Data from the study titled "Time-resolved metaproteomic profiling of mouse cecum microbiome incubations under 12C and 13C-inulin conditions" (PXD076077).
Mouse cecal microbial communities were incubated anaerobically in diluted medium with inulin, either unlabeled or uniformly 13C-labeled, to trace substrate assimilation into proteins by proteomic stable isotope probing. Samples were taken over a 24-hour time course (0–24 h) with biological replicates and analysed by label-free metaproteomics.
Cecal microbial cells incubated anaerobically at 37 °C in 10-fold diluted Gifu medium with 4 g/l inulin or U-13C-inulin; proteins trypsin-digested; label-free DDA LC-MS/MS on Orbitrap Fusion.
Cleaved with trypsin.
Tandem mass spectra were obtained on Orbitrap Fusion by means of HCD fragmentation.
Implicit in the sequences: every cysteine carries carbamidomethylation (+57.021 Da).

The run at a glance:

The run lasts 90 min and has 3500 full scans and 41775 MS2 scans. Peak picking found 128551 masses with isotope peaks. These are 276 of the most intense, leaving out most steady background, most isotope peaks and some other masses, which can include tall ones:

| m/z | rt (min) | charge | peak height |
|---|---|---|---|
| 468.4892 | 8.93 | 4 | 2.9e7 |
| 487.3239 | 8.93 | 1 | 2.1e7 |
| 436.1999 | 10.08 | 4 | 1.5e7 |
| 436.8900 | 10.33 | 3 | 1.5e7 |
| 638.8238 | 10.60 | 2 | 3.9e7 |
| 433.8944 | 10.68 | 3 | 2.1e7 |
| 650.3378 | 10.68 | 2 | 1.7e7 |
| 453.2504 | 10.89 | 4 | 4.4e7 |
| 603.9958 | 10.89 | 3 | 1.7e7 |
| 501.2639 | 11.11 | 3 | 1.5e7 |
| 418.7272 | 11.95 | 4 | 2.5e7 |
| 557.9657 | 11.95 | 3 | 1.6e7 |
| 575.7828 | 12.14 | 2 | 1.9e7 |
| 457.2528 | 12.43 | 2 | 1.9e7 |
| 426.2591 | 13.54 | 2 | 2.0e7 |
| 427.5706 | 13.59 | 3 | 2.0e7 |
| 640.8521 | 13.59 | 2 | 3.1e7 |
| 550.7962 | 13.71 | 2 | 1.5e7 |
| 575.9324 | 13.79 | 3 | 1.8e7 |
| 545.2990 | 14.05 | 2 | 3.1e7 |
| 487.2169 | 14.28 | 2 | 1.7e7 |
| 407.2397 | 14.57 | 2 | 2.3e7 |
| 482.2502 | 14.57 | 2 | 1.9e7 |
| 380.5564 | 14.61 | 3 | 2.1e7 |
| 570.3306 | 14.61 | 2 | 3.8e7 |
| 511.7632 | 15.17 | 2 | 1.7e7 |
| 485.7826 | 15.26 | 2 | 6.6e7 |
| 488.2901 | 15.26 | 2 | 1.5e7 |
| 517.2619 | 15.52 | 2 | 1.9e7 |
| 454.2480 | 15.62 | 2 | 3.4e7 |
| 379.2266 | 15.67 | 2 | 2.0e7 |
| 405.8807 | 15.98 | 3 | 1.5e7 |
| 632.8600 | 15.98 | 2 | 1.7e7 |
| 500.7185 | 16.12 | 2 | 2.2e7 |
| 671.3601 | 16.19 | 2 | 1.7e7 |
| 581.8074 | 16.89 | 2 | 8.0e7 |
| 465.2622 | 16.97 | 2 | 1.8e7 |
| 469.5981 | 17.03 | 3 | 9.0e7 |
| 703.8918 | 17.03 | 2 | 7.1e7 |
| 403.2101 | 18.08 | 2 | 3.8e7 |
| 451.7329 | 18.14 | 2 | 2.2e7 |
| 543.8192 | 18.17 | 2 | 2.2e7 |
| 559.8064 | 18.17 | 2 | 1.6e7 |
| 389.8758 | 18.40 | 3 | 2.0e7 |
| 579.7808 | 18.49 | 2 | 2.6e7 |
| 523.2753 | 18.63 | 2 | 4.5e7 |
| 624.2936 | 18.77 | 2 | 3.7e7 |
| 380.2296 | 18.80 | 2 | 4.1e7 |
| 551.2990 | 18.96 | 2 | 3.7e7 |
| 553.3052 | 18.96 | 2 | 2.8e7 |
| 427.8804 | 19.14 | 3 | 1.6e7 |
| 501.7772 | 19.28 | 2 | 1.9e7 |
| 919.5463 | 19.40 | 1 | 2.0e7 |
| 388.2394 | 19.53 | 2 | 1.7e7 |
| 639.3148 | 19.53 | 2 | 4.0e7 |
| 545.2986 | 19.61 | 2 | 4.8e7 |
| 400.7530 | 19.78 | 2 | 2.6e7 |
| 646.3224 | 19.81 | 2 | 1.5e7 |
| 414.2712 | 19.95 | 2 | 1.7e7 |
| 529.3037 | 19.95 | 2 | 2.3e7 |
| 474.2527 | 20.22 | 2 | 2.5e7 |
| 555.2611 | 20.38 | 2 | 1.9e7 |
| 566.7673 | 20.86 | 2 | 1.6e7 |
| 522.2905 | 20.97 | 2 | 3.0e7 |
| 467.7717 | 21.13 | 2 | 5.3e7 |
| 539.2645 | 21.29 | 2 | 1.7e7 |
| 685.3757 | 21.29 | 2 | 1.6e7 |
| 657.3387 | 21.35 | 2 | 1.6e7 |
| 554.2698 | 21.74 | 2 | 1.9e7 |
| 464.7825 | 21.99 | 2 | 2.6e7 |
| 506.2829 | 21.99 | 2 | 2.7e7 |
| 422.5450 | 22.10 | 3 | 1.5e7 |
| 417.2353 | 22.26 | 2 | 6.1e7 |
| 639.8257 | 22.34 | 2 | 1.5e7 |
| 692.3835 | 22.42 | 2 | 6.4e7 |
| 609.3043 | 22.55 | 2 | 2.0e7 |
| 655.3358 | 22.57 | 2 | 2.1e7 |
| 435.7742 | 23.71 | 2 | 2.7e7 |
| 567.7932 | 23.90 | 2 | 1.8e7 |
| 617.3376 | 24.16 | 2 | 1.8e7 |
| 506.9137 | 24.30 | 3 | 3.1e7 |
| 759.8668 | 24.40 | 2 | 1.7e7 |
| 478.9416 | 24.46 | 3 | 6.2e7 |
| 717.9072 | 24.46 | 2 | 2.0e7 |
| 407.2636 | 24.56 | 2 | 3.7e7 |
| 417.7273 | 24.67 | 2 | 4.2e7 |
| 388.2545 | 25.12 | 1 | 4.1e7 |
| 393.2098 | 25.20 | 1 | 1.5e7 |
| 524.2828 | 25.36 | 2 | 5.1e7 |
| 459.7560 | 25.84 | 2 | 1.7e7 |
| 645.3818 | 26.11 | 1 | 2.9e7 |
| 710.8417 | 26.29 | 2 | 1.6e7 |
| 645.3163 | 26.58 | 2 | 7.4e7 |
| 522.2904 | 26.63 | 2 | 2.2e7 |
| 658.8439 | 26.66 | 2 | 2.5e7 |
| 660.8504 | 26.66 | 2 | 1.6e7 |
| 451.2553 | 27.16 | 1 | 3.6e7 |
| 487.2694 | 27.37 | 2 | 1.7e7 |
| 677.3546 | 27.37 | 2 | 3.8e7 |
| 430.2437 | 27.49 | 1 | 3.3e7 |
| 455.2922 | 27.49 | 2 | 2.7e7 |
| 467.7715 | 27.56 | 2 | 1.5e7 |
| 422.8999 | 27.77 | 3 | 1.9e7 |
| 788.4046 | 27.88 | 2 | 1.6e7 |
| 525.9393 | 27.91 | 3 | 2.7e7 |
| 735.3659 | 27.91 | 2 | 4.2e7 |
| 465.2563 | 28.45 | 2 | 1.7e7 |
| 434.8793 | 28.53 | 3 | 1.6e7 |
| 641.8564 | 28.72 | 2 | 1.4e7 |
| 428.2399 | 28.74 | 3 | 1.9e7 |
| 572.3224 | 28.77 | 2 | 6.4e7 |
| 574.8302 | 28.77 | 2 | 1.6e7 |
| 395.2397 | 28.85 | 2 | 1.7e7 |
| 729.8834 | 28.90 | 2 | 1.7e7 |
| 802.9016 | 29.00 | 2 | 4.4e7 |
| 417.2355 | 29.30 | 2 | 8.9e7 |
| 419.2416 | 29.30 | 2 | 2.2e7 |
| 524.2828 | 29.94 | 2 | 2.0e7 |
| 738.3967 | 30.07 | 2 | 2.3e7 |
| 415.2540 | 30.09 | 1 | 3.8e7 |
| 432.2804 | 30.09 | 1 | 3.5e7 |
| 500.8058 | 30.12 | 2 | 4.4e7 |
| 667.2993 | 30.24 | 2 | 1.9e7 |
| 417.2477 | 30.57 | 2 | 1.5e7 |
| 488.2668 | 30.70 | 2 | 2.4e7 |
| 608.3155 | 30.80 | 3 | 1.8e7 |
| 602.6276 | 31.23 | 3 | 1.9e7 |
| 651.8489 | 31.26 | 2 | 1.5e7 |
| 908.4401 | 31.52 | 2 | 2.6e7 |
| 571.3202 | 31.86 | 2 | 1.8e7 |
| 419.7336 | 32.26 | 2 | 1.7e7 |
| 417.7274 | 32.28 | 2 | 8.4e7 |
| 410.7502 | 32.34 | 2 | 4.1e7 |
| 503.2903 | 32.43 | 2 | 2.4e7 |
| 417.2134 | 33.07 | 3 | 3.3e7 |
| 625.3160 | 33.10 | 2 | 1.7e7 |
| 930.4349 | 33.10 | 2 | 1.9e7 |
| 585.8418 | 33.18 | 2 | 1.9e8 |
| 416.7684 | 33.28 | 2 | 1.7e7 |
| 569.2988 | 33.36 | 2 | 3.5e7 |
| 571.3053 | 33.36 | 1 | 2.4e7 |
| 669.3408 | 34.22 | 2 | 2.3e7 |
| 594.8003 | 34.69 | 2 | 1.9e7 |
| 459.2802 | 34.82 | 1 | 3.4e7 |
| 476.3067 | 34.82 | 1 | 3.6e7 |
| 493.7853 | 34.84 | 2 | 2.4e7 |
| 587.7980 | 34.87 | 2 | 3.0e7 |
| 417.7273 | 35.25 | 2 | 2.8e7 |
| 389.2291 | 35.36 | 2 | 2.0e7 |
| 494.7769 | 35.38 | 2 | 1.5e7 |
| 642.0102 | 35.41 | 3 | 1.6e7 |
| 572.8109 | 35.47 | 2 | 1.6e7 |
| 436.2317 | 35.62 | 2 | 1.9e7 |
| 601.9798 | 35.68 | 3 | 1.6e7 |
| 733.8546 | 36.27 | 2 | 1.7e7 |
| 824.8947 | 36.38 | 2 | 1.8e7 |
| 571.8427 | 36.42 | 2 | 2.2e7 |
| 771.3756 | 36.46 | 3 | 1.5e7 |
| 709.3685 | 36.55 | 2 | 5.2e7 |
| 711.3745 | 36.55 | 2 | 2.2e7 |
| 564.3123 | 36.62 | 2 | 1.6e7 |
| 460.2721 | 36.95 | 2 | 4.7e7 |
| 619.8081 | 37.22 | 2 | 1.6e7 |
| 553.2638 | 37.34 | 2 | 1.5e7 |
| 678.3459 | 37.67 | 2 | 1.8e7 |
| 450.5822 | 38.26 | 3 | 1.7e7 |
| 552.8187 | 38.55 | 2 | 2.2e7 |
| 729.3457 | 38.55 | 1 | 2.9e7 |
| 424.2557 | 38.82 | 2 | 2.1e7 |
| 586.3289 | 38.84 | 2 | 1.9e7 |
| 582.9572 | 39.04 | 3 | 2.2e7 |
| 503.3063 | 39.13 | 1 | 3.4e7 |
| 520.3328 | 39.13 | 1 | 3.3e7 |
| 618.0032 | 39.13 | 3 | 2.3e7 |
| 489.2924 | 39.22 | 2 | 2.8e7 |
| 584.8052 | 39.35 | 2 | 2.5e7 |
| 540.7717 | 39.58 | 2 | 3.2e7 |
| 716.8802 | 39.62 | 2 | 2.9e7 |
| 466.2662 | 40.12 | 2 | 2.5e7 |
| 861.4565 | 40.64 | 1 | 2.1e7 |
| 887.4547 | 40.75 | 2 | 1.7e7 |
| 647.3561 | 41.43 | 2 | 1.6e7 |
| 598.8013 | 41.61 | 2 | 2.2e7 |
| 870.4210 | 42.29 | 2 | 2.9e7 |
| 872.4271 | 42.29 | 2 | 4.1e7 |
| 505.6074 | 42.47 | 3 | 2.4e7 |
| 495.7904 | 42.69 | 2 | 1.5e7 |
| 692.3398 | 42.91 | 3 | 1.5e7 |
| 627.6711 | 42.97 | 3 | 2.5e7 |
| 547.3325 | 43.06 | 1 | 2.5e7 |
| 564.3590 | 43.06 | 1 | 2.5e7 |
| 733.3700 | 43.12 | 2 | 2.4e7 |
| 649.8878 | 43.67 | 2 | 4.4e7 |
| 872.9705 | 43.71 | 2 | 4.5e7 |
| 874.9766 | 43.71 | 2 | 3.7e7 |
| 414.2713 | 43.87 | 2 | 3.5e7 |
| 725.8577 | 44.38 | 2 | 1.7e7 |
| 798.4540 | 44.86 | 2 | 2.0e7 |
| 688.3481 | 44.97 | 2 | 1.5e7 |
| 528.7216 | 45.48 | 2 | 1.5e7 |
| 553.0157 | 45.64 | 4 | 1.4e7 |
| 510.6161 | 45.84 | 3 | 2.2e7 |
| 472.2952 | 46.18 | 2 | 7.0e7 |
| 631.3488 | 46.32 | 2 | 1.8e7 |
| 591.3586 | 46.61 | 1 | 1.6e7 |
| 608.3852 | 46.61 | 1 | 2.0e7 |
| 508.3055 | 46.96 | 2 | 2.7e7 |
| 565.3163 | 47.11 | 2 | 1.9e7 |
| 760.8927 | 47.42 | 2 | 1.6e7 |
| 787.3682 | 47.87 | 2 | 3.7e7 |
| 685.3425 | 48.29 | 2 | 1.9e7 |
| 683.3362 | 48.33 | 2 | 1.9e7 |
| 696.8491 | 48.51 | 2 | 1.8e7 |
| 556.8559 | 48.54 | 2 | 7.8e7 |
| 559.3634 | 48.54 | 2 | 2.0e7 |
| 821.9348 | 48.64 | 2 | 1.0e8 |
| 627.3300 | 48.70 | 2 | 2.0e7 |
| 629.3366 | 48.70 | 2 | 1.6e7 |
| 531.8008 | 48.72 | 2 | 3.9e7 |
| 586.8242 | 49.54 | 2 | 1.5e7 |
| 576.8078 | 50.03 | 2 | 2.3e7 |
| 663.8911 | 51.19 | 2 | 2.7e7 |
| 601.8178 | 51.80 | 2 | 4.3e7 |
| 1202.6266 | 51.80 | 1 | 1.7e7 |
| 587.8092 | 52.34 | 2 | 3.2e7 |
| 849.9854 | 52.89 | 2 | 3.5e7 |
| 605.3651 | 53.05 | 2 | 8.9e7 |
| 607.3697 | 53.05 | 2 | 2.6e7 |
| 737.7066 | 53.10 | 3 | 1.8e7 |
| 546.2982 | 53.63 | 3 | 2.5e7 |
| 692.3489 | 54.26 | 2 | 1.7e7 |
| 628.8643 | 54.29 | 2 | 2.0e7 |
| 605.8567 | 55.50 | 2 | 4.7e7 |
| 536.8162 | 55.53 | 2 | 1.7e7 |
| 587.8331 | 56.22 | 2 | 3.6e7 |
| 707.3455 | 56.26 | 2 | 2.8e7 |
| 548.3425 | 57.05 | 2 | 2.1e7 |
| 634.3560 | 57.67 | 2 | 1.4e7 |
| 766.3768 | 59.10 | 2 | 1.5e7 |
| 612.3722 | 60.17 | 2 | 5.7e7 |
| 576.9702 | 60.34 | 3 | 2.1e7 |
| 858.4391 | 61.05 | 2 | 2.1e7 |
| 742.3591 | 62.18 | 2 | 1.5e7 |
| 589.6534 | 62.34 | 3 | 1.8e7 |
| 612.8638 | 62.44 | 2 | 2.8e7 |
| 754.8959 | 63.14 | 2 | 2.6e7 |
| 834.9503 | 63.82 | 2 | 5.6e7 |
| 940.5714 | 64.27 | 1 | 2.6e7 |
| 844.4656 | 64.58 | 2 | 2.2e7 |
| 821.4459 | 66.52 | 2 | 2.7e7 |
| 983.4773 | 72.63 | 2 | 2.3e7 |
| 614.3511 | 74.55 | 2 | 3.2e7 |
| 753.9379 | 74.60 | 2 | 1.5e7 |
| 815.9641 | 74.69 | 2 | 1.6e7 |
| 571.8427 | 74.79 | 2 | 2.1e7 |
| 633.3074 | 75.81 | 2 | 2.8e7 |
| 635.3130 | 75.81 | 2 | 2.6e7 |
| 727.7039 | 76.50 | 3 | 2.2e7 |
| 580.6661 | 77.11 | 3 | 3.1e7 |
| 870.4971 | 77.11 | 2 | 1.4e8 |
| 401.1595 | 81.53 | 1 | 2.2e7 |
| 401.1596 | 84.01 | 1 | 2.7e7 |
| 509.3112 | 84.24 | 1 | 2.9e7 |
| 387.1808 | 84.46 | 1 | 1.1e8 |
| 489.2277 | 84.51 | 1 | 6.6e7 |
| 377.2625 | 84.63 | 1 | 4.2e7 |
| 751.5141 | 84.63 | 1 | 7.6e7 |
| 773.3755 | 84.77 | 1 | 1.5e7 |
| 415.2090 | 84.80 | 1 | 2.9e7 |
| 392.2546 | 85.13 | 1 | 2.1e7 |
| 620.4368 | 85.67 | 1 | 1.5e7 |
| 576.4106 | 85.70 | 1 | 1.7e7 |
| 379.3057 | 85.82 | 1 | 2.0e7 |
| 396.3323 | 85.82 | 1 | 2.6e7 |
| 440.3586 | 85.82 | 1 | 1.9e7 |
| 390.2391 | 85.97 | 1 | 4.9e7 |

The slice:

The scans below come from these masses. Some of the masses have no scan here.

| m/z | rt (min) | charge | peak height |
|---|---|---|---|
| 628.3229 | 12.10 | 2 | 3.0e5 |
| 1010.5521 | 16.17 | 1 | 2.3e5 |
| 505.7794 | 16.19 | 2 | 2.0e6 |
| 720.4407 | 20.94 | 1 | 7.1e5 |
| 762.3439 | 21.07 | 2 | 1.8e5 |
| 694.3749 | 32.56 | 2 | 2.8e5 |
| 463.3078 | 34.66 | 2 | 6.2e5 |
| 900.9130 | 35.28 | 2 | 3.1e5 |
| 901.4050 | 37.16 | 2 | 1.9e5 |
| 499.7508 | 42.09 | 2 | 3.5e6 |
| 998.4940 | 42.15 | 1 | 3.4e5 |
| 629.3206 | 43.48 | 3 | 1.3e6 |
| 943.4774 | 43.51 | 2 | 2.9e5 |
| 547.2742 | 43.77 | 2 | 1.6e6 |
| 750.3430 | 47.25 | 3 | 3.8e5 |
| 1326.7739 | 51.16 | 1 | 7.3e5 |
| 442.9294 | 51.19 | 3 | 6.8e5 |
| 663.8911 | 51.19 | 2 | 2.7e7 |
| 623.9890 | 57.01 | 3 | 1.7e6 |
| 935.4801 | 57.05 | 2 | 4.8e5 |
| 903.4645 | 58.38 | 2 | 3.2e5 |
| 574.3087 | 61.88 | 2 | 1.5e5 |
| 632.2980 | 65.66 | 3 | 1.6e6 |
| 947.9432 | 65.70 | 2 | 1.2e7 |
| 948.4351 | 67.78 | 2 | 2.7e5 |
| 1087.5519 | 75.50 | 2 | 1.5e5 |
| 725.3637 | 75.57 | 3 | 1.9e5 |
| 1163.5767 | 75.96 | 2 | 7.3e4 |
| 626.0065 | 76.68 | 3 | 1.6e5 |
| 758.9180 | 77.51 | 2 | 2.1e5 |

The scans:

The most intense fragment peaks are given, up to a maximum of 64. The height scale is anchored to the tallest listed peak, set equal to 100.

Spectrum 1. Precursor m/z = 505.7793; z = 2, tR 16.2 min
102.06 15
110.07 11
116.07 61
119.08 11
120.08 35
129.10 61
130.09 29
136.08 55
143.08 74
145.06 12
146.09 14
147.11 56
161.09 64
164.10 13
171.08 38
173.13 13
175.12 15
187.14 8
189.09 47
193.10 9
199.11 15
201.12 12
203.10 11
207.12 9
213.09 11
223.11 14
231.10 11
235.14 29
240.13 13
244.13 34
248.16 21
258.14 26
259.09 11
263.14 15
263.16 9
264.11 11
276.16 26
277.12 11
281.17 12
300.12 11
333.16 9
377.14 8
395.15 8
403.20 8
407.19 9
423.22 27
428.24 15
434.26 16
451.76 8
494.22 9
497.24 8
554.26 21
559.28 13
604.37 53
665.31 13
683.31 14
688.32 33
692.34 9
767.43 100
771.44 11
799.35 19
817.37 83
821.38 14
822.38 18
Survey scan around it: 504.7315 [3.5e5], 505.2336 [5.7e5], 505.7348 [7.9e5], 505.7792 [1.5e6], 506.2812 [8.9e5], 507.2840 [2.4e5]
Peptide: SGVYVASVTK
Conf.: near certain
Marked peaks: 129.10 -> y1-H2O; 130.09 -> y1-NH3; 136.08 -> immonium Y; 145.06 -> b2; 147.11 -> y1; 240.13 -> internal VAS-H2O; 244.13 -> b3; 248.16 -> y2; 258.14 -> internal VAS; 407.19 -> b4; 434.26 -> y4; 559.28 -> b6-H2O; 604.37 -> y6; 767.43 -> y7

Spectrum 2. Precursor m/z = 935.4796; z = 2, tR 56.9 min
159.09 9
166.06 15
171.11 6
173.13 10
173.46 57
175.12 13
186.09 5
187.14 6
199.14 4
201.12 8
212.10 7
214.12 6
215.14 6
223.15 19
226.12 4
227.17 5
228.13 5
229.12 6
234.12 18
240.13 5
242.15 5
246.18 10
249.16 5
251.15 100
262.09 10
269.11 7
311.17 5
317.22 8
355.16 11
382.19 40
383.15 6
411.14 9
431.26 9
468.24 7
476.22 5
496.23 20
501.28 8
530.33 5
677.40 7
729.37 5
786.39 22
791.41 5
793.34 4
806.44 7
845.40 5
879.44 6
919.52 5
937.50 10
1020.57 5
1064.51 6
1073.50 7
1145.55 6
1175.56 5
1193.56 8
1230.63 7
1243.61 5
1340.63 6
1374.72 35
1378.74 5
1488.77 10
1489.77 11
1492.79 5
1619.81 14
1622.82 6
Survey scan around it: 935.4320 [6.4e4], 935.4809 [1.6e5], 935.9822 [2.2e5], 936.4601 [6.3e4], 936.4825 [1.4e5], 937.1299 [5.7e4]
Peptide: LHMNPEQTIEFVNAVK
Conf.: near certain
Marked peaks: 171.11 -> internal AV; 186.09 -> internal NA; 187.14 -> internal TI-CO; 212.10 -> internal NP; 214.12 -> internal VN; 215.14 -> internal TI; 223.15 -> a2; 246.18 -> y2; 251.15 -> b2; 269.11 -> internal HM; 317.22 -> y3; 355.16 -> internal PEQ; 382.19 -> b3; 383.15 -> internal HMN; 431.26 -> y4; 468.24 -> a4; 476.22 -> b8^2; 496.23 -> b4; 530.33 -> y5; 677.40 -> y6; 806.44 -> y7; 919.52 -> y8; 1020.57 -> y9; 1064.51 -> b9; 1193.56 -> b10; 1340.63 -> b11; 1374.72 -> y12; 1488.77 -> y13; 1489.77 -> y13 iso1; 1619.81 -> y14

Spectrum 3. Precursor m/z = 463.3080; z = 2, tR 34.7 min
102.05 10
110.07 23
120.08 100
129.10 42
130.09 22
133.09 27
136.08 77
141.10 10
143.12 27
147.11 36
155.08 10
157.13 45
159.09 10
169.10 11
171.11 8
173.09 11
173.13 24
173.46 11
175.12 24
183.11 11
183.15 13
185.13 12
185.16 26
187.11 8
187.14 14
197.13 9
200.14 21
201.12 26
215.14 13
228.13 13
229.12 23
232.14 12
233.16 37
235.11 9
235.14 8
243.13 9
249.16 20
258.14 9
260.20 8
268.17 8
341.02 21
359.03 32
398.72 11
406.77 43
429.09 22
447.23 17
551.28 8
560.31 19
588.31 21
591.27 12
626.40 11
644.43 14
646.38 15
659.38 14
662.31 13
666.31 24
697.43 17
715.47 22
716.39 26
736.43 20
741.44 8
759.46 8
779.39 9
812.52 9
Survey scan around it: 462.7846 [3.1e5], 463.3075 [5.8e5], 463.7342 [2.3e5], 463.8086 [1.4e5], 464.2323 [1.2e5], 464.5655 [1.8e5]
Peptide: LPAVVTVVK
Conf.: very likely
Marked peaks: 129.10 -> y1-H2O; 130.09 -> y1-NH3; 147.11 -> y1; 183.15 -> a2; 215.14 -> y4-NH3^2; 406.77 -> y8^2; 644.43 -> y6; 715.47 -> y7; 812.52 -> y8

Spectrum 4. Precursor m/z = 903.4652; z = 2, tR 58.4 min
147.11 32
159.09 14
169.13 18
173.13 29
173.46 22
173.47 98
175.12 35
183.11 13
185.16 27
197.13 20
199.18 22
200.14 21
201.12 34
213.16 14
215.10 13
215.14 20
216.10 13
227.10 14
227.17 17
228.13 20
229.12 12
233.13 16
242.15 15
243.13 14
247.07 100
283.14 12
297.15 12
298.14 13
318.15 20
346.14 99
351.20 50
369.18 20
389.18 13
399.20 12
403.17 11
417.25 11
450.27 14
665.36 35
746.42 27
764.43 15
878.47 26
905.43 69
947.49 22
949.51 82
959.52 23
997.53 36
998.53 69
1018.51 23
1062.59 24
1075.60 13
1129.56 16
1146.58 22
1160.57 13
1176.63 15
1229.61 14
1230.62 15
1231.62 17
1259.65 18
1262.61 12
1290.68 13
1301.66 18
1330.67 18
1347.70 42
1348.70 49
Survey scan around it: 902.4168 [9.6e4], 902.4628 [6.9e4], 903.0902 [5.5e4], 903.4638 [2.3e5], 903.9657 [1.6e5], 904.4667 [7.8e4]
Peptide: MDVIGNNIANVNTVGFK
Conf.: near certain
Marked peaks: 147.11 -> y1; 247.07 -> b2; 318.15 -> a3; 346.14 -> b3; 351.20 -> y3; 399.20 -> internal IGNN; 450.27 -> y4; 665.36 -> y6; 746.42 -> y7-H2O; 764.43 -> y7; 878.47 -> y8; 949.51 -> y9; 1062.59 -> y10; 1176.63 -> y11; 1290.68 -> y12; 1330.67 -> y13-NH3; 1347.70 -> y13; 1348.70 -> y13 iso1

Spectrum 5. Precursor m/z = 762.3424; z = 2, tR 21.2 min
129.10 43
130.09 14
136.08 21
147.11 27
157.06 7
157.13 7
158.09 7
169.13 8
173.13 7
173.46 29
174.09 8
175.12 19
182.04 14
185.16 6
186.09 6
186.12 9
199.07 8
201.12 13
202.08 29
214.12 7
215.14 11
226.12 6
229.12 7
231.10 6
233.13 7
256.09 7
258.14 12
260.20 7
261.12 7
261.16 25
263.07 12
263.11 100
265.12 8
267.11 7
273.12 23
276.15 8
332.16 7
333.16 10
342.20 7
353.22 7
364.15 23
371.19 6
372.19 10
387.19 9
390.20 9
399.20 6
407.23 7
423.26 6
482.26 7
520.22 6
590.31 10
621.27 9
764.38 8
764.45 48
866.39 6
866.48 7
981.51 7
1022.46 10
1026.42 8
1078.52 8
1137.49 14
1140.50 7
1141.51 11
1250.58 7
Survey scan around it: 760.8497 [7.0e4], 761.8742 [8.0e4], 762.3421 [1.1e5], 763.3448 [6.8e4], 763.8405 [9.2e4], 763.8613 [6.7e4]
Peptide: NSAIDSSNLTDEEK selected as M+1
Conf.: very likely
Marked peaks: 129.10 -> y1-H2O; 130.09 -> y1-NH3; 147.11 -> y1; 174.09 -> a2; 202.08 -> b2; 256.09 -> b3-NH3; 258.14 -> y2-H2O; 273.12 -> b3; 276.15 -> y2; 387.19 -> y3-H2O; 520.22 -> y4; 621.27 -> y5; 1022.46 -> y9; 1137.49 -> y10; 1250.58 -> y11

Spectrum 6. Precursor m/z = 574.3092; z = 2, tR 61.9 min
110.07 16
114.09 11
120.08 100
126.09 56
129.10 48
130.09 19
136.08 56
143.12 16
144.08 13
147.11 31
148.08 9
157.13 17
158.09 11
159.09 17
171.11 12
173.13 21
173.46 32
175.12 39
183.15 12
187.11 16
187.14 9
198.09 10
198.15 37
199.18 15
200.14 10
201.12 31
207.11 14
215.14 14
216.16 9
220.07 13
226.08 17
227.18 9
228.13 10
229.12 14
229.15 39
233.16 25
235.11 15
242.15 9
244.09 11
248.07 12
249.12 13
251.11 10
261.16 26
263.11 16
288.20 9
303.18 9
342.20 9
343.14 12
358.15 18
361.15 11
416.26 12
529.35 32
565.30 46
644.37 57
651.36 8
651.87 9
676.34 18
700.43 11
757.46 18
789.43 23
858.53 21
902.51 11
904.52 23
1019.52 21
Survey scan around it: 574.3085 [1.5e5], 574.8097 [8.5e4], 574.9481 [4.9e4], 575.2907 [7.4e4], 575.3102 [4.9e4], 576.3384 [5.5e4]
Peptide: QDFIDLLQR
Conf.: near certain
Marked peaks: 120.08 -> immonium F; 158.09 -> y1-NH3; 175.12 -> y1; 226.08 -> b2-H2O; 244.09 -> b2; 303.18 -> y2; 342.20 -> internal IDL; 416.26 -> y3; 529.35 -> y4; 565.30 -> precursor-H2O^2; 644.37 -> y5; 757.46 -> y6; 904.52 -> y7

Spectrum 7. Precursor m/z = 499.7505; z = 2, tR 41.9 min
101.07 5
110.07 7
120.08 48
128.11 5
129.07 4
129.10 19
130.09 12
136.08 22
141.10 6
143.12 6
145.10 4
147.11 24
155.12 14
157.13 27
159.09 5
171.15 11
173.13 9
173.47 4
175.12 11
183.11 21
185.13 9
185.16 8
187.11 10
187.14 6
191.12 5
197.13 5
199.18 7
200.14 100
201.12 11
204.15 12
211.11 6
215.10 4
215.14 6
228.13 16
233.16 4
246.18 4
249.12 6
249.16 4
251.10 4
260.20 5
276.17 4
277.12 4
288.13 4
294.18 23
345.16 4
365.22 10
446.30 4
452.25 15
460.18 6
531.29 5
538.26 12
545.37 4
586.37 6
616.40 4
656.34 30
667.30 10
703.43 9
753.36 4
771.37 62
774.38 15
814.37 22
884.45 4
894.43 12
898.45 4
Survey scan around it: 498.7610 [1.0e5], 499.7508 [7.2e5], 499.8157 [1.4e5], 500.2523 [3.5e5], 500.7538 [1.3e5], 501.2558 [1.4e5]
Peptide: NLDGFSAFK
Conf.: near certain
Marked peaks: 120.08 -> immonium F; 129.10 -> y1-H2O; 130.09 -> y1-NH3; 147.11 -> y1; 200.14 -> a2; 211.11 -> b2-NH3; 228.13 -> b2; 276.17 -> y2-H2O; 294.18 -> y2; 365.22 -> y3; 452.25 -> y4; 656.34 -> y6; 753.36 -> y7-H2O; 771.37 -> y7; 884.45 -> y8

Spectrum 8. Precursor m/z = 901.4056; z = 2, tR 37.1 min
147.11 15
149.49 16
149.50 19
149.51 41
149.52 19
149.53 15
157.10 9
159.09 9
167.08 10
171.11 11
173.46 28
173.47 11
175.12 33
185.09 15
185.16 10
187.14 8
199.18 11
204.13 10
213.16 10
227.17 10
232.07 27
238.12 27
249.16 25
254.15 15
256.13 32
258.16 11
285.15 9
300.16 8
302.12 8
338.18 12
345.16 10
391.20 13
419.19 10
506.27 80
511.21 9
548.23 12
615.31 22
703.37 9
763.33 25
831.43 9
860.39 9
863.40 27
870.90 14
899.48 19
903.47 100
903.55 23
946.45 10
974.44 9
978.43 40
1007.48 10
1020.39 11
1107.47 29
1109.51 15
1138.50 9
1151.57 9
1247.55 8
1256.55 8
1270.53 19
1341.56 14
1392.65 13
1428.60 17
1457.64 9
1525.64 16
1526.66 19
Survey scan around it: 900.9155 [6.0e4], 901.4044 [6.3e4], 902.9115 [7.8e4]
Peptide: YLPSAYEN(+0.98)GANDPYAR
Conf.: near certain
Marked peaks: 175.12 -> y1; 238.12 -> internal PSA-H2O; 249.16 -> a2; 256.13 -> internal PSA; 419.19 -> internal PSAY; 506.27 -> y4; 548.23 -> internal PSAYE; 763.33 -> y14^2; 863.40 -> y8; 978.43 -> y9; 1107.47 -> y10; 1270.53 -> y11; 1341.56 -> y12; 1428.60 -> y13; 1525.64 -> y14; 1526.66 -> y14 iso1

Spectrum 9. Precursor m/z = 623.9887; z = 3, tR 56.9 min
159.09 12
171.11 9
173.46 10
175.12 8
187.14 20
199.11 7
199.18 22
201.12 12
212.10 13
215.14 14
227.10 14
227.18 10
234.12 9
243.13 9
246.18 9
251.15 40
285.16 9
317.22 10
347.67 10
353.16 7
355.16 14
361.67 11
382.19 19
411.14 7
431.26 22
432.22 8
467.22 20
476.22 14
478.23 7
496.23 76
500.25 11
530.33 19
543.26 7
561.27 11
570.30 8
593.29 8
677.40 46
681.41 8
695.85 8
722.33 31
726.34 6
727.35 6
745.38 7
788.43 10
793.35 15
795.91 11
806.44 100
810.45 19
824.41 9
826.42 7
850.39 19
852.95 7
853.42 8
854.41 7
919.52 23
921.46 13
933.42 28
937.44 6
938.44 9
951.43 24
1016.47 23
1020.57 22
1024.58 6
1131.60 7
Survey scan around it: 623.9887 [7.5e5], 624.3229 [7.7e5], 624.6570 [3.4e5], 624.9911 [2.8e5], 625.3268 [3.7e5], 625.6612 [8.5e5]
Same neutral mass as scan 2, at another charge and at about the same time. Shared peaks include that scan's y2, y3, y4, y5, y6, y7, y8 and y9.
Peptide: LHMNPEQTIEFVNAVK
Conf.: near certain
Marked peaks: 171.11 -> internal AV; 187.14 -> internal TI-CO; 199.11 -> internal PE-CO; 212.10 -> internal NP; 215.14 -> internal TI; 227.10 -> internal PE; 243.13 -> internal IE; 246.18 -> y2; 251.15 -> b2; 285.16 -> internal VNA; 317.22 -> y3; 353.16 -> b6-NH3^2; 355.16 -> internal PEQ; 361.67 -> b6^2; 382.19 -> b3; 431.26 -> y4; 432.22 -> internal FVNA; 467.22 -> b8-H2O^2; 476.22 -> b8^2; 496.23 -> b4; 530.33 -> y5; 593.29 -> b5; 677.40 -> y6; 722.33 -> b6; 788.43 -> y7-H2O; 806.44 -> y7; 850.39 -> b7; 853.42 -> b15-H2O^2; 919.52 -> y8; 933.42 -> b8-H2O; 951.43 -> b8; 1020.57 -> y9; 1131.60 -> y10-NH3

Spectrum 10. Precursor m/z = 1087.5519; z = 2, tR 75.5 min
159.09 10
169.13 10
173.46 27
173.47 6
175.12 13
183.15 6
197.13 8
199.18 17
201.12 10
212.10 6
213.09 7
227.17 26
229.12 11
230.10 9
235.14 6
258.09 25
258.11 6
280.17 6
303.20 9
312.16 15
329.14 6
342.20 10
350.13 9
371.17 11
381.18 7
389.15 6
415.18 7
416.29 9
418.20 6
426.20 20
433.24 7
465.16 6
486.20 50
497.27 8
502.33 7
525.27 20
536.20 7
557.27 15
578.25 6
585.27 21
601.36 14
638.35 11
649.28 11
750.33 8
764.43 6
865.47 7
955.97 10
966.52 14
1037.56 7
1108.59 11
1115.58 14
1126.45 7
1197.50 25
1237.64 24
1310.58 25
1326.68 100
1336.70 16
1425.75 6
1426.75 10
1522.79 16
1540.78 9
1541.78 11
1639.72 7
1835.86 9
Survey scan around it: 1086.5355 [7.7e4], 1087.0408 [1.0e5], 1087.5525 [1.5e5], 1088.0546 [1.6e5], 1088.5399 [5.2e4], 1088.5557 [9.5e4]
Peptide: ADIDYAWVEAATTYGQIGVK selected as M+3
Conf.: very likely
Marked peaks: 159.09 -> immonium W; 303.20 -> y3; 415.18 -> b4; 416.29 -> y4; 578.25 -> b5; 601.36 -> y6; 649.28 -> b6; 764.43 -> y7; 865.47 -> y8; 966.52 -> y9; 1037.56 -> y10; 1108.59 -> y11; 1237.64 -> y12; 1336.70 -> y13; 1522.79 -> y14

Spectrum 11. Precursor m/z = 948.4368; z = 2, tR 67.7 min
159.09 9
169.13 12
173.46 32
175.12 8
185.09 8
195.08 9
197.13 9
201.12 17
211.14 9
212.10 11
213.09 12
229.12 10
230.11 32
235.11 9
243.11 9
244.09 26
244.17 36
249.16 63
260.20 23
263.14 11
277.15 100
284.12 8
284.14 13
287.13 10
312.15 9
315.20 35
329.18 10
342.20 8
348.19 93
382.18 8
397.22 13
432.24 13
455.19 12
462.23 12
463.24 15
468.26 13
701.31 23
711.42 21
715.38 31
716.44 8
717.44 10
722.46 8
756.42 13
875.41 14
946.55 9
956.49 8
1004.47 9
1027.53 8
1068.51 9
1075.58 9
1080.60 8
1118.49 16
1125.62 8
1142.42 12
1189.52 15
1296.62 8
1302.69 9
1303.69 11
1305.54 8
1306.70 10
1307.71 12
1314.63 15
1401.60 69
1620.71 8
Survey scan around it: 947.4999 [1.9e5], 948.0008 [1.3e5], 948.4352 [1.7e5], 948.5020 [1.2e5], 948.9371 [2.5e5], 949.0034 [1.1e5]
Peptide: IYAFPDANN(+0.98)CPWGELK
Conf.: likely
Not ruled out: IYAFPDAN(+0.98)NCPWGELK, long shot
Positional isomers that this scan does not fully resolve.
Marked peaks for the leading candidate: 159.09 -> immonium W; 249.16 -> a2; 260.20 -> y2; 277.15 -> b2; 284.12 -> internal PDA; 348.19 -> b3; 382.18 -> internal YAF; 701.31 -> y12^2; 1118.49 -> y9; 1189.52 -> y10; 1401.60 -> y12

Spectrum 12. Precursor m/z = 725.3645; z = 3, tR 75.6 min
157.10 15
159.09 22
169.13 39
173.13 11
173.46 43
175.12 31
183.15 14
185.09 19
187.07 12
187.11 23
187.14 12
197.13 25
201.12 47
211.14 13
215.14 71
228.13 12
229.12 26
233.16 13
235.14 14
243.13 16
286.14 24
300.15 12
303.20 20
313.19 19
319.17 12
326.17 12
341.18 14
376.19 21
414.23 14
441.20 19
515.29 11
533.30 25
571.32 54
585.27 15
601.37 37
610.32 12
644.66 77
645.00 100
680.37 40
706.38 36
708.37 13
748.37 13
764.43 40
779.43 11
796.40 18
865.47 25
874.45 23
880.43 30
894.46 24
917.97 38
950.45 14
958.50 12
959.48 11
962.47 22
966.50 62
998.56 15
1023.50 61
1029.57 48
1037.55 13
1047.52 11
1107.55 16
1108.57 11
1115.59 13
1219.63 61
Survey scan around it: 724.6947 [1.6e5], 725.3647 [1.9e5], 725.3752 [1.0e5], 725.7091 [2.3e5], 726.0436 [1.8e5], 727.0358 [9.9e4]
Peptide: ADIDYAWVEAATTYGQIGVK selected as M+3
Conf.: very likely
Marked peaks: 159.09 -> immonium W; 187.07 -> b2; 300.15 -> b3; 303.20 -> y3; 601.37 -> y6; 610.32 -> y12-H2O^2; 764.43 -> y7; 865.47 -> y8; 1219.63 -> y12-H2O

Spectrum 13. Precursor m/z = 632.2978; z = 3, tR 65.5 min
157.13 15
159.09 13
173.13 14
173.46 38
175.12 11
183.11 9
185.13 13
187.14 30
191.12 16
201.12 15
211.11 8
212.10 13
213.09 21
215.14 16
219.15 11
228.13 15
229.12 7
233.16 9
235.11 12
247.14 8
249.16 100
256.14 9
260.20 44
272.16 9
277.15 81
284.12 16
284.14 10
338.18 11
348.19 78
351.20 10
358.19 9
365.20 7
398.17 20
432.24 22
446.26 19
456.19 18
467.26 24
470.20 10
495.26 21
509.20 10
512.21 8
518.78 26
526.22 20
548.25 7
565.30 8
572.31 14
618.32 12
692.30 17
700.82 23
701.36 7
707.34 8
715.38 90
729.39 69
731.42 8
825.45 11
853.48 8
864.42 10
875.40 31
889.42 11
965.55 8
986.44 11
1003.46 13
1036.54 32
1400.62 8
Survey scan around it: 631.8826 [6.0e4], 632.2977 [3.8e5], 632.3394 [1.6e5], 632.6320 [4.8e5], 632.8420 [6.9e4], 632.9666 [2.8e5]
Peptide: IYAFPDANNCPWGELK
Conf.: near certain
Marked peaks: 159.09 -> immonium W; 213.09 -> internal PD; 235.11 -> internal YA; 249.16 -> a2; 256.14 -> internal PW-CO; 260.20 -> y2; 277.15 -> b2; 284.12 -> internal PDA; 284.14 -> internal PW; 348.19 -> b3; 365.20 -> y6^2; 398.17 -> internal PDAN; 446.26 -> y4; 467.26 -> a4; 470.20 -> internal PWGE; 495.26 -> b4; 512.21 -> internal PDANN; 692.30 -> y12-NH3^2; 700.82 -> y12^2; 707.34 -> b6; 729.39 -> y6; 889.42 -> y7; 986.44 -> y8-NH3; 1003.46 -> y8; 1400.62 -> y12
Likely also present: LNPNFLVDFGK (2+, m/z 632.34): 228.13 -> b2; 351.20 -> y3; 565.30 -> y5; 825.45 -> y7; 1036.54 -> y9

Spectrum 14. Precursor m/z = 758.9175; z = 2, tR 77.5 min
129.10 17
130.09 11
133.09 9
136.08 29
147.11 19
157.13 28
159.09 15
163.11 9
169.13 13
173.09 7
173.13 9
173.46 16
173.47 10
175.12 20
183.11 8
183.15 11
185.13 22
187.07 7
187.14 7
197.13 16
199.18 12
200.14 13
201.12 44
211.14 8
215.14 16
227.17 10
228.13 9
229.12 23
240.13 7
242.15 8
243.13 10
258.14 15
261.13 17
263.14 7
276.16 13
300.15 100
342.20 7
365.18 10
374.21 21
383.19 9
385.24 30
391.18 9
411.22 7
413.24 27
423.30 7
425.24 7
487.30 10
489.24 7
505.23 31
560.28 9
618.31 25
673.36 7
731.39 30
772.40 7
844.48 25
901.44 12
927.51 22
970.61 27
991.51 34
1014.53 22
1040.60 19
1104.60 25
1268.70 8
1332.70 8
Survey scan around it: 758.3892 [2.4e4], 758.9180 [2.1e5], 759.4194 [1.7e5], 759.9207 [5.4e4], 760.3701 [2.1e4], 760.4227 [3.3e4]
Peptide: LADIIM(+15.99)ILINDEK
Conf.: near certain
Marked peaks: 129.10 -> y1-H2O; 130.09 -> y1-NH3; 147.11 -> y1; 157.13 -> a2; 185.13 -> b2; 187.07 -> internal AD; 199.18 -> internal II-CO; 200.14 -> internal IN-CO; 201.12 -> internal DI-CO; 227.17 -> internal II; 228.13 -> internal IN; 229.12 -> internal DI; 258.14 -> y2-H2O; 261.13 -> internal IM(+15.99); 276.16 -> y2; 300.15 -> b3; 342.20 -> internal DII; 374.21 -> internal IIM(+15.99); 385.24 -> a4; 391.18 -> y3; 413.24 -> b4; 487.30 -> internal IIM(+15.99)I; 489.24 -> internal DIIM(+15.99); 505.23 -> y4; 618.31 -> y5; 673.36 -> b6; 731.39 -> y6; 844.48 -> y7; 927.51 -> y8-CH4SO; 991.51 -> y8; 1040.60 -> y9-CH4SO; 1104.60 -> y9; 1268.70 -> y11-CH4SO; 1332.70 -> y11

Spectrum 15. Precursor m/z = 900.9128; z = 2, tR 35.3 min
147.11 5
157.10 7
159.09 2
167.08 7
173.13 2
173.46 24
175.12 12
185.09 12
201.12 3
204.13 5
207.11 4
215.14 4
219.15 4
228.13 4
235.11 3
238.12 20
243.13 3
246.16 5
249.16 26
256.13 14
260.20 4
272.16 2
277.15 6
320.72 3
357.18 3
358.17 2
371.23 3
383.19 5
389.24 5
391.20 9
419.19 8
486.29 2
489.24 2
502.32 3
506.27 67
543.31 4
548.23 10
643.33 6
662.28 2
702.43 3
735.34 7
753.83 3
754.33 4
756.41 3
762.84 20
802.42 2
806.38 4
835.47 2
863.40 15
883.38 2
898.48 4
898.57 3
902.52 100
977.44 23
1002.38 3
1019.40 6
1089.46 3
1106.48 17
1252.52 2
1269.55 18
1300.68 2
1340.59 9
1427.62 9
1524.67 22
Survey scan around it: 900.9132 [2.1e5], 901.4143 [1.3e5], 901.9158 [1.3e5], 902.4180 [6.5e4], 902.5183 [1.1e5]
Against scan 8, this peptide measures about 0.99 Da lighter. Recurring here: scan 8's y1, y4 and y8. Shifted by that mass: that scan's y9 to 977.44, y10 to 1106.48, y11 to 1269.55, y12 to 1340.59, y13 to 1427.62.
Peptide: YLPSAYENGANDPYAR
Conf.: near certain
Marked peaks: 157.10 -> internal PS-CO; 167.08 -> internal PS-H2O; 175.12 -> y1; 185.09 -> internal PS; 207.11 -> internal AY-CO; 235.11 -> internal AY; 238.12 -> internal PSA-H2O; 246.16 -> y2; 249.16 -> a2; 256.13 -> internal PSA; 277.15 -> b2; 419.19 -> internal PSAY; 489.24 -> y4-NH3; 506.27 -> y4; 548.23 -> internal PSAYE; 662.28 -> y12-NH3^2; 735.34 -> y6; 753.83 -> y14-H2O^2; 754.33 -> y14-NH3^2; 762.84 -> y14^2; 806.38 -> y7; 863.40 -> y8; 977.44 -> y9; 1089.46 -> y10-NH3; 1106.48 -> y10; 1252.52 -> y11-NH3; 1269.55 -> y11; 1340.59 -> y12; 1427.62 -> y13; 1524.67 -> y14

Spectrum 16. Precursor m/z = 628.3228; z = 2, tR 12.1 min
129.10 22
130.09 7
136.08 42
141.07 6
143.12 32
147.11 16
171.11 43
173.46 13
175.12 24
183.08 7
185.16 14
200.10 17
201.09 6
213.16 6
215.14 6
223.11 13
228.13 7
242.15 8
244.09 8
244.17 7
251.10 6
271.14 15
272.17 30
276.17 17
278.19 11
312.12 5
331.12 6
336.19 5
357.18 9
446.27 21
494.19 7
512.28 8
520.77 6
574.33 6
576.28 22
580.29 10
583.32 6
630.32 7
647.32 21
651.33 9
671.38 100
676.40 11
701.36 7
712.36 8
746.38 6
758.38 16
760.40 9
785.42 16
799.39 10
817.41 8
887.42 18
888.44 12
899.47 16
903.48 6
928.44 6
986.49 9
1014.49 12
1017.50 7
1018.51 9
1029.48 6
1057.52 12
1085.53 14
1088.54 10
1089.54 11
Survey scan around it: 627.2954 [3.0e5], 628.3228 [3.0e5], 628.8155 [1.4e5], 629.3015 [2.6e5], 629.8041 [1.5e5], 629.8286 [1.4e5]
Peptide: VAADNNPQGLTR
Conf.: near certain
Marked peaks: 143.12 -> a2; 171.11 -> b2; 175.12 -> y1; 242.15 -> b3; 276.17 -> y2; 336.19 -> y6^2; 357.18 -> b4; 446.27 -> y4; 574.33 -> y5; 671.38 -> y6; 785.42 -> y7; 899.47 -> y8; 1014.49 -> y9; 1085.53 -> y10

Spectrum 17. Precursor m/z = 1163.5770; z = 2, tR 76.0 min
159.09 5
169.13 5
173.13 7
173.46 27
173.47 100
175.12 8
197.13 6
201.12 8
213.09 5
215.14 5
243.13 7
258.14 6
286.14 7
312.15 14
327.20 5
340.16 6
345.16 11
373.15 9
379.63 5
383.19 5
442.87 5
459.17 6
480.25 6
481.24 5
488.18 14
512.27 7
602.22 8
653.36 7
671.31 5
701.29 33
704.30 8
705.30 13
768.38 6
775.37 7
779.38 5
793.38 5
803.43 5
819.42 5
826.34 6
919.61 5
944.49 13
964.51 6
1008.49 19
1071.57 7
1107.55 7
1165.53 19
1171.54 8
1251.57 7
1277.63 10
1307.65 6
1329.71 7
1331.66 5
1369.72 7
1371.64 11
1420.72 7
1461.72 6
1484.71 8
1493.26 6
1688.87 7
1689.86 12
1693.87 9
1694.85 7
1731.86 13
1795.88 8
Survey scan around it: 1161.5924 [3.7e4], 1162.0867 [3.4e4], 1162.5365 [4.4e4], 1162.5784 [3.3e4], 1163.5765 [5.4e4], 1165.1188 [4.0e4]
Peptide: ELSLSPDVLEAYPFQLSGGM(+15.99)R selected as M+1
Conf.: very likely
Marked peaks: 175.12 -> y1; 215.14 -> a2; 243.13 -> b2; 312.15 -> b3-H2O; 512.27 -> b5-H2O; 944.49 -> y9-CH4SO; 1008.49 -> y9; 1107.55 -> y10-CH4SO; 1171.54 -> y10; 1371.64 -> y12; 1420.72 -> y13-CH4SO; 1484.71 -> y13; 1689.86 -> b15; 1731.86 -> y16-CH4SO; 1795.88 -> y16

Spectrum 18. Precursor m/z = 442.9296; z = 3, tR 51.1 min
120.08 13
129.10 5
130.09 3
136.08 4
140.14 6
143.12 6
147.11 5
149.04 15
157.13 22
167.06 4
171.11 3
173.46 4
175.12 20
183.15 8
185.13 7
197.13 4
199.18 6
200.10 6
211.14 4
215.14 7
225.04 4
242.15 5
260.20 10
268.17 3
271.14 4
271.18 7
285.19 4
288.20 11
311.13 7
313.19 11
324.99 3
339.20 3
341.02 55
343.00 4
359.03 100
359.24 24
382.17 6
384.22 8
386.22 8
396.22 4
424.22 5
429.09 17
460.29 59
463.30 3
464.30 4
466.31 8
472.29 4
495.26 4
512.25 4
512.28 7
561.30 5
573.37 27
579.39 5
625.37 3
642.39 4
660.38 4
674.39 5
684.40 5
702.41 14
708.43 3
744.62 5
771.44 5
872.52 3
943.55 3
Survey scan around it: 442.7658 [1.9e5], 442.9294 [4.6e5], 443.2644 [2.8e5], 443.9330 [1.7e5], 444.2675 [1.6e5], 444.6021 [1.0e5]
Peptide: ALQAAGLEITAIR
Conf.: near certain
Marked peaks: 157.13 -> a2; 175.12 -> y1; 185.13 -> b2; 200.10 -> internal AAG; 242.15 -> internal AGL; 271.14 -> internal QAA; 271.18 -> y2-NH3; 285.19 -> a3; 288.20 -> y2; 313.19 -> b3; 359.24 -> y3; 384.22 -> b4; 460.29 -> y4; 495.26 -> b6-NH3; 512.28 -> b6; 573.37 -> y5; 625.37 -> b7; 684.40 -> y6-H2O; 702.41 -> y6; 872.52 -> y8; 943.55 -> y9

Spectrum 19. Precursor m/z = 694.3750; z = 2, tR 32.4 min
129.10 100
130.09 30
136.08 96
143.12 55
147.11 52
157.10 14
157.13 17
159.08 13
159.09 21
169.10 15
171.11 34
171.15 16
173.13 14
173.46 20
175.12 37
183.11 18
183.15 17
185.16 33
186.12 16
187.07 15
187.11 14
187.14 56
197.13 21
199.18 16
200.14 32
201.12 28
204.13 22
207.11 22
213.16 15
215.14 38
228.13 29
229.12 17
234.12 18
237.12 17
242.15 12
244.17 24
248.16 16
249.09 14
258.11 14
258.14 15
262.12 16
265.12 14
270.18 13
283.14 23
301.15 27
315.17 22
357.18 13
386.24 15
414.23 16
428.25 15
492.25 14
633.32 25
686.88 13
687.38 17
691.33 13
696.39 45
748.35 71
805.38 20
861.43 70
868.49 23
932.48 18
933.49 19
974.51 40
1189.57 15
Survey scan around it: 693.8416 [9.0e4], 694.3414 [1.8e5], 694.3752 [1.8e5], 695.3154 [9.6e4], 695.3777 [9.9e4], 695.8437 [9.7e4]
Peptide: VSNLLLGGEQETK
Conf.: near certain
Marked peaks: 129.10 -> y1-H2O; 130.09 -> y1-NH3; 147.11 -> y1; 169.10 -> b2-H2O; 187.11 -> b2; 228.13 -> internal LGG; 248.16 -> y2; 283.14 -> b3-H2O; 301.15 -> b3; 315.17 -> internal SNL; 357.18 -> internal LGGE; 386.24 -> a4; 414.23 -> b4; 428.25 -> internal SNLL; 691.33 -> y6; 748.35 -> y7; 861.43 -> y8; 974.51 -> y9

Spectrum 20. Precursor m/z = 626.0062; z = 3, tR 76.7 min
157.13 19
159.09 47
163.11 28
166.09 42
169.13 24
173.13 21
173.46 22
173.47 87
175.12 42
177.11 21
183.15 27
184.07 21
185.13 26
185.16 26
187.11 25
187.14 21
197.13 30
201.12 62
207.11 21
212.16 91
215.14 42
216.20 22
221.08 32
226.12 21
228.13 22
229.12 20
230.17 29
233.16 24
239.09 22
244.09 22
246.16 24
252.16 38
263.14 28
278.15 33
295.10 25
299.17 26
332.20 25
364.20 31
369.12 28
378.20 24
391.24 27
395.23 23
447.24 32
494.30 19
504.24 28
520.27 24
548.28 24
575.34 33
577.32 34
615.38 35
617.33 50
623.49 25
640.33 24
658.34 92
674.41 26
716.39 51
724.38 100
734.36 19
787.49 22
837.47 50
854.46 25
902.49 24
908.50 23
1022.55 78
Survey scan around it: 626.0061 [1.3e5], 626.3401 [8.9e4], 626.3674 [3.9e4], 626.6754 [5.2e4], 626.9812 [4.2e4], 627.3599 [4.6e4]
Peptide: VDKIDSPVNAIFWIMK
Conf.: near certain
Marked peaks: 159.09 -> immonium W; 187.11 -> a2; 278.15 -> y2; 299.17 -> internal NAI; 332.20 -> internal AIF; 378.20 -> b7^2; 391.24 -> y3; 447.24 -> internal IFW; 520.27 -> b10^2; 577.32 -> y4; 640.33 -> b6-H2O; 658.34 -> b6; 724.38 -> y5; 837.47 -> y6; 854.46 -> b8; 908.50 -> y7; 1022.55 -> y8

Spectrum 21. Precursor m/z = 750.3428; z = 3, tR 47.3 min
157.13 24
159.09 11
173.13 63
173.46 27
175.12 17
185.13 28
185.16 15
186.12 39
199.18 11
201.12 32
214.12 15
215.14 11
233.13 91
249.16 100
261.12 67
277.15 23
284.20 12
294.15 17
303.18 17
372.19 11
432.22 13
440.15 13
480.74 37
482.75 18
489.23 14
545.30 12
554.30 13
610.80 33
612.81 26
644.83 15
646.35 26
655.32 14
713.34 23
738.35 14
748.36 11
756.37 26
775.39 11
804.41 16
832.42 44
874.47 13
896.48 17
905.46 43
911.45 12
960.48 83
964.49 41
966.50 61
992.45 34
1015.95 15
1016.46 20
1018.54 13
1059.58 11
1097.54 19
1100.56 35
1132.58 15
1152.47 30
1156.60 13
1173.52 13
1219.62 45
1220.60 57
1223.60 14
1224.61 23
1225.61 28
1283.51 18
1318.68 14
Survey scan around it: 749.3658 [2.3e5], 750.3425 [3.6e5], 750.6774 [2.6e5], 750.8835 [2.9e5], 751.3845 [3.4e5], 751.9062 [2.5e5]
Peptide: AFEHGITPIMCCGETLEQR
Conf.: near certain
Marked peaks: 175.12 -> y1; 303.18 -> y2; 432.22 -> y3; 545.30 -> y4; 646.35 -> y5; 655.32 -> b6; 738.35 -> b7-H2O; 756.37 -> b7; 775.39 -> y6; 832.42 -> y7; 966.50 -> b9; 992.45 -> y8; 1015.95 -> y17^2; 1016.46 -> y17^2 iso1; 1097.54 -> b10; 1152.47 -> y9; 1283.51 -> y10

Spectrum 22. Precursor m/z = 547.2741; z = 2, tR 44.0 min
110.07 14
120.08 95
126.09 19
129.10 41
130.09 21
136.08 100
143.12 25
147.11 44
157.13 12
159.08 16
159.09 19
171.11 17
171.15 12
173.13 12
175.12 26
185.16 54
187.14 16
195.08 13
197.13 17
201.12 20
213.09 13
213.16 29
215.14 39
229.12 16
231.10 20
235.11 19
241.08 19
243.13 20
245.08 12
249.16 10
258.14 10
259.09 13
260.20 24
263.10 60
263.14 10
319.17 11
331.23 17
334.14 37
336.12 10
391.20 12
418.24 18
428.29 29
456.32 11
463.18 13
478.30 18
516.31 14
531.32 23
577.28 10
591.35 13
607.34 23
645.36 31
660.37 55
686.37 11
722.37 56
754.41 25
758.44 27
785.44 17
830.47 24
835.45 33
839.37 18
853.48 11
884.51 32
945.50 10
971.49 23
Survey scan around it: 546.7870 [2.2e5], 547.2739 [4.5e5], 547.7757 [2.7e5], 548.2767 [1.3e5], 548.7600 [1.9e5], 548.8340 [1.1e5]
Peptide: EELDEFALK
Conf.: near certain
Marked peaks: 120.08 -> immonium F; 129.10 -> y1-H2O; 130.09 -> y1-NH3; 147.11 -> y1; 231.10 -> a2; 241.08 -> b2-H2O; 259.09 -> b2; 260.20 -> y2; 331.23 -> y3; 463.18 -> internal DEFA; 478.30 -> y4; 607.34 -> y5; 722.37 -> y6; 835.45 -> y7

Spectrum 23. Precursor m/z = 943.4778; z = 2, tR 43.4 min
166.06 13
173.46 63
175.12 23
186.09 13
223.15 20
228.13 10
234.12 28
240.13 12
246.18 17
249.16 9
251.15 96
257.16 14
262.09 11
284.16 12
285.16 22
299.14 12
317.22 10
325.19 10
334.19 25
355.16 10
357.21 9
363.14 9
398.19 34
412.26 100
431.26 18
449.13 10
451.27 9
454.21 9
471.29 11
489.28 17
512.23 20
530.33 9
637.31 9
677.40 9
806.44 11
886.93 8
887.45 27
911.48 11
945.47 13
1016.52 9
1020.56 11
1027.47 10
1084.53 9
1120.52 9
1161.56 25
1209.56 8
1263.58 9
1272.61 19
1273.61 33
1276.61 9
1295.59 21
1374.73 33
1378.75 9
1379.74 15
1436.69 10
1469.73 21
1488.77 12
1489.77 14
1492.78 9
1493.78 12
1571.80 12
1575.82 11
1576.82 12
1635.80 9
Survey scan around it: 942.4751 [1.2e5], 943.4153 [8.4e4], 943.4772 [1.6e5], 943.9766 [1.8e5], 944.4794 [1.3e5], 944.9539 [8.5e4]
Relative to scan 2, the neutral mass is about 16.00 Da heavier. Shared peaks include that scan's y3, y4, y5, y6, y7, y9, y12 and y13. Shifted by that mass: scan 2's b3 to 398.19, b4 to 512.23, b10 to 1209.56, y14 to 1635.80.
Peptide: LHM(+15.99)NPEQTIEFVNAVK
Conf.: near certain
Marked peaks: 223.15 -> a2; 246.18 -> y2; 251.15 -> b2; 285.16 -> internal VNA; 317.22 -> y3; 334.19 -> b3-CH4SO; 355.16 -> internal PEQ; 398.19 -> b3; 431.26 -> y4; 512.23 -> b4; 530.33 -> y5; 677.40 -> y6; 806.44 -> y7; 886.93 -> y15^2; 911.48 -> precursor-CH4SO^2; 1016.52 -> b9-CH4SO; 1020.56 -> y9; 1209.56 -> b10; 1374.73 -> y12; 1488.77 -> y13; 1489.77 -> y13 iso1; 1571.80 -> y14-CH4SO; 1635.80 -> y14

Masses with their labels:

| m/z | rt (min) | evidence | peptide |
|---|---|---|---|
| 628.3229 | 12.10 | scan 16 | VAADNNPQGLTR |
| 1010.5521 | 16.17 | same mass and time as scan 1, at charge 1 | SGVYVASVTK |
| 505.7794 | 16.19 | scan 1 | SGVYVASVTK |
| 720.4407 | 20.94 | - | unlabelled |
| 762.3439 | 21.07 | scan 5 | NSAIDSSNLTDEEK selected as M+1 |
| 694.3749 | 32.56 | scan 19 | VSNLLLGGEQETK |
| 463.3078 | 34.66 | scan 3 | LPAVVTVVK |
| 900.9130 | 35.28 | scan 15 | YLPSAYENGANDPYAR |
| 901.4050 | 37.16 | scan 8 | YLPSAYEN(+0.98)GANDPYAR |
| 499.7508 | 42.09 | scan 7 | NLDGFSAFK |
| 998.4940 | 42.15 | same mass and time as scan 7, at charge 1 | NLDGFSAFK |
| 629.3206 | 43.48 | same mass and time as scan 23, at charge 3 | LHM(+15.99)NPEQTIEFVNAVK |
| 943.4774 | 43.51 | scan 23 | LHM(+15.99)NPEQTIEFVNAVK |
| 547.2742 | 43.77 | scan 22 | EELDEFALK |
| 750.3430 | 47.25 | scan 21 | AFEHGITPIMCCGETLEQR |
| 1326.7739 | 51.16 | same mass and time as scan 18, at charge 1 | ALQAAGLEITAIR |
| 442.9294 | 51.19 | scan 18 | ALQAAGLEITAIR |
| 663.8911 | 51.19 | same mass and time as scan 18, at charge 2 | ALQAAGLEITAIR |
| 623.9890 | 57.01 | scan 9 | LHMNPEQTIEFVNAVK |
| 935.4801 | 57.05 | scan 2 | LHMNPEQTIEFVNAVK |
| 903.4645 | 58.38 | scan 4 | MDVIGNNIANVNTVGFK |
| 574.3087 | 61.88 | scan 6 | QDFIDLLQR |
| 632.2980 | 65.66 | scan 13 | IYAFPDANNCPWGELK |
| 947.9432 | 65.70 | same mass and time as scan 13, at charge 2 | IYAFPDANNCPWGELK |
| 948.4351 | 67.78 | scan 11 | IYAFPDANN(+0.98)CPWGELK (uncertain) |
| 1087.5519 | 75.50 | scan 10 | ADIDYAWVEAATTYGQIGVK selected as M+3 |
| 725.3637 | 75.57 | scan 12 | ADIDYAWVEAATTYGQIGVK selected as M+3 |
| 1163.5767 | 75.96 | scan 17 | ELSLSPDVLEAYPFQLSGGM(+15.99)R selected as M+1 |
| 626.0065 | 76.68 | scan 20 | VDKIDSPVNAIFWIMK |
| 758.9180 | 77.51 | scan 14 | LADIIM(+15.99)ILINDEK |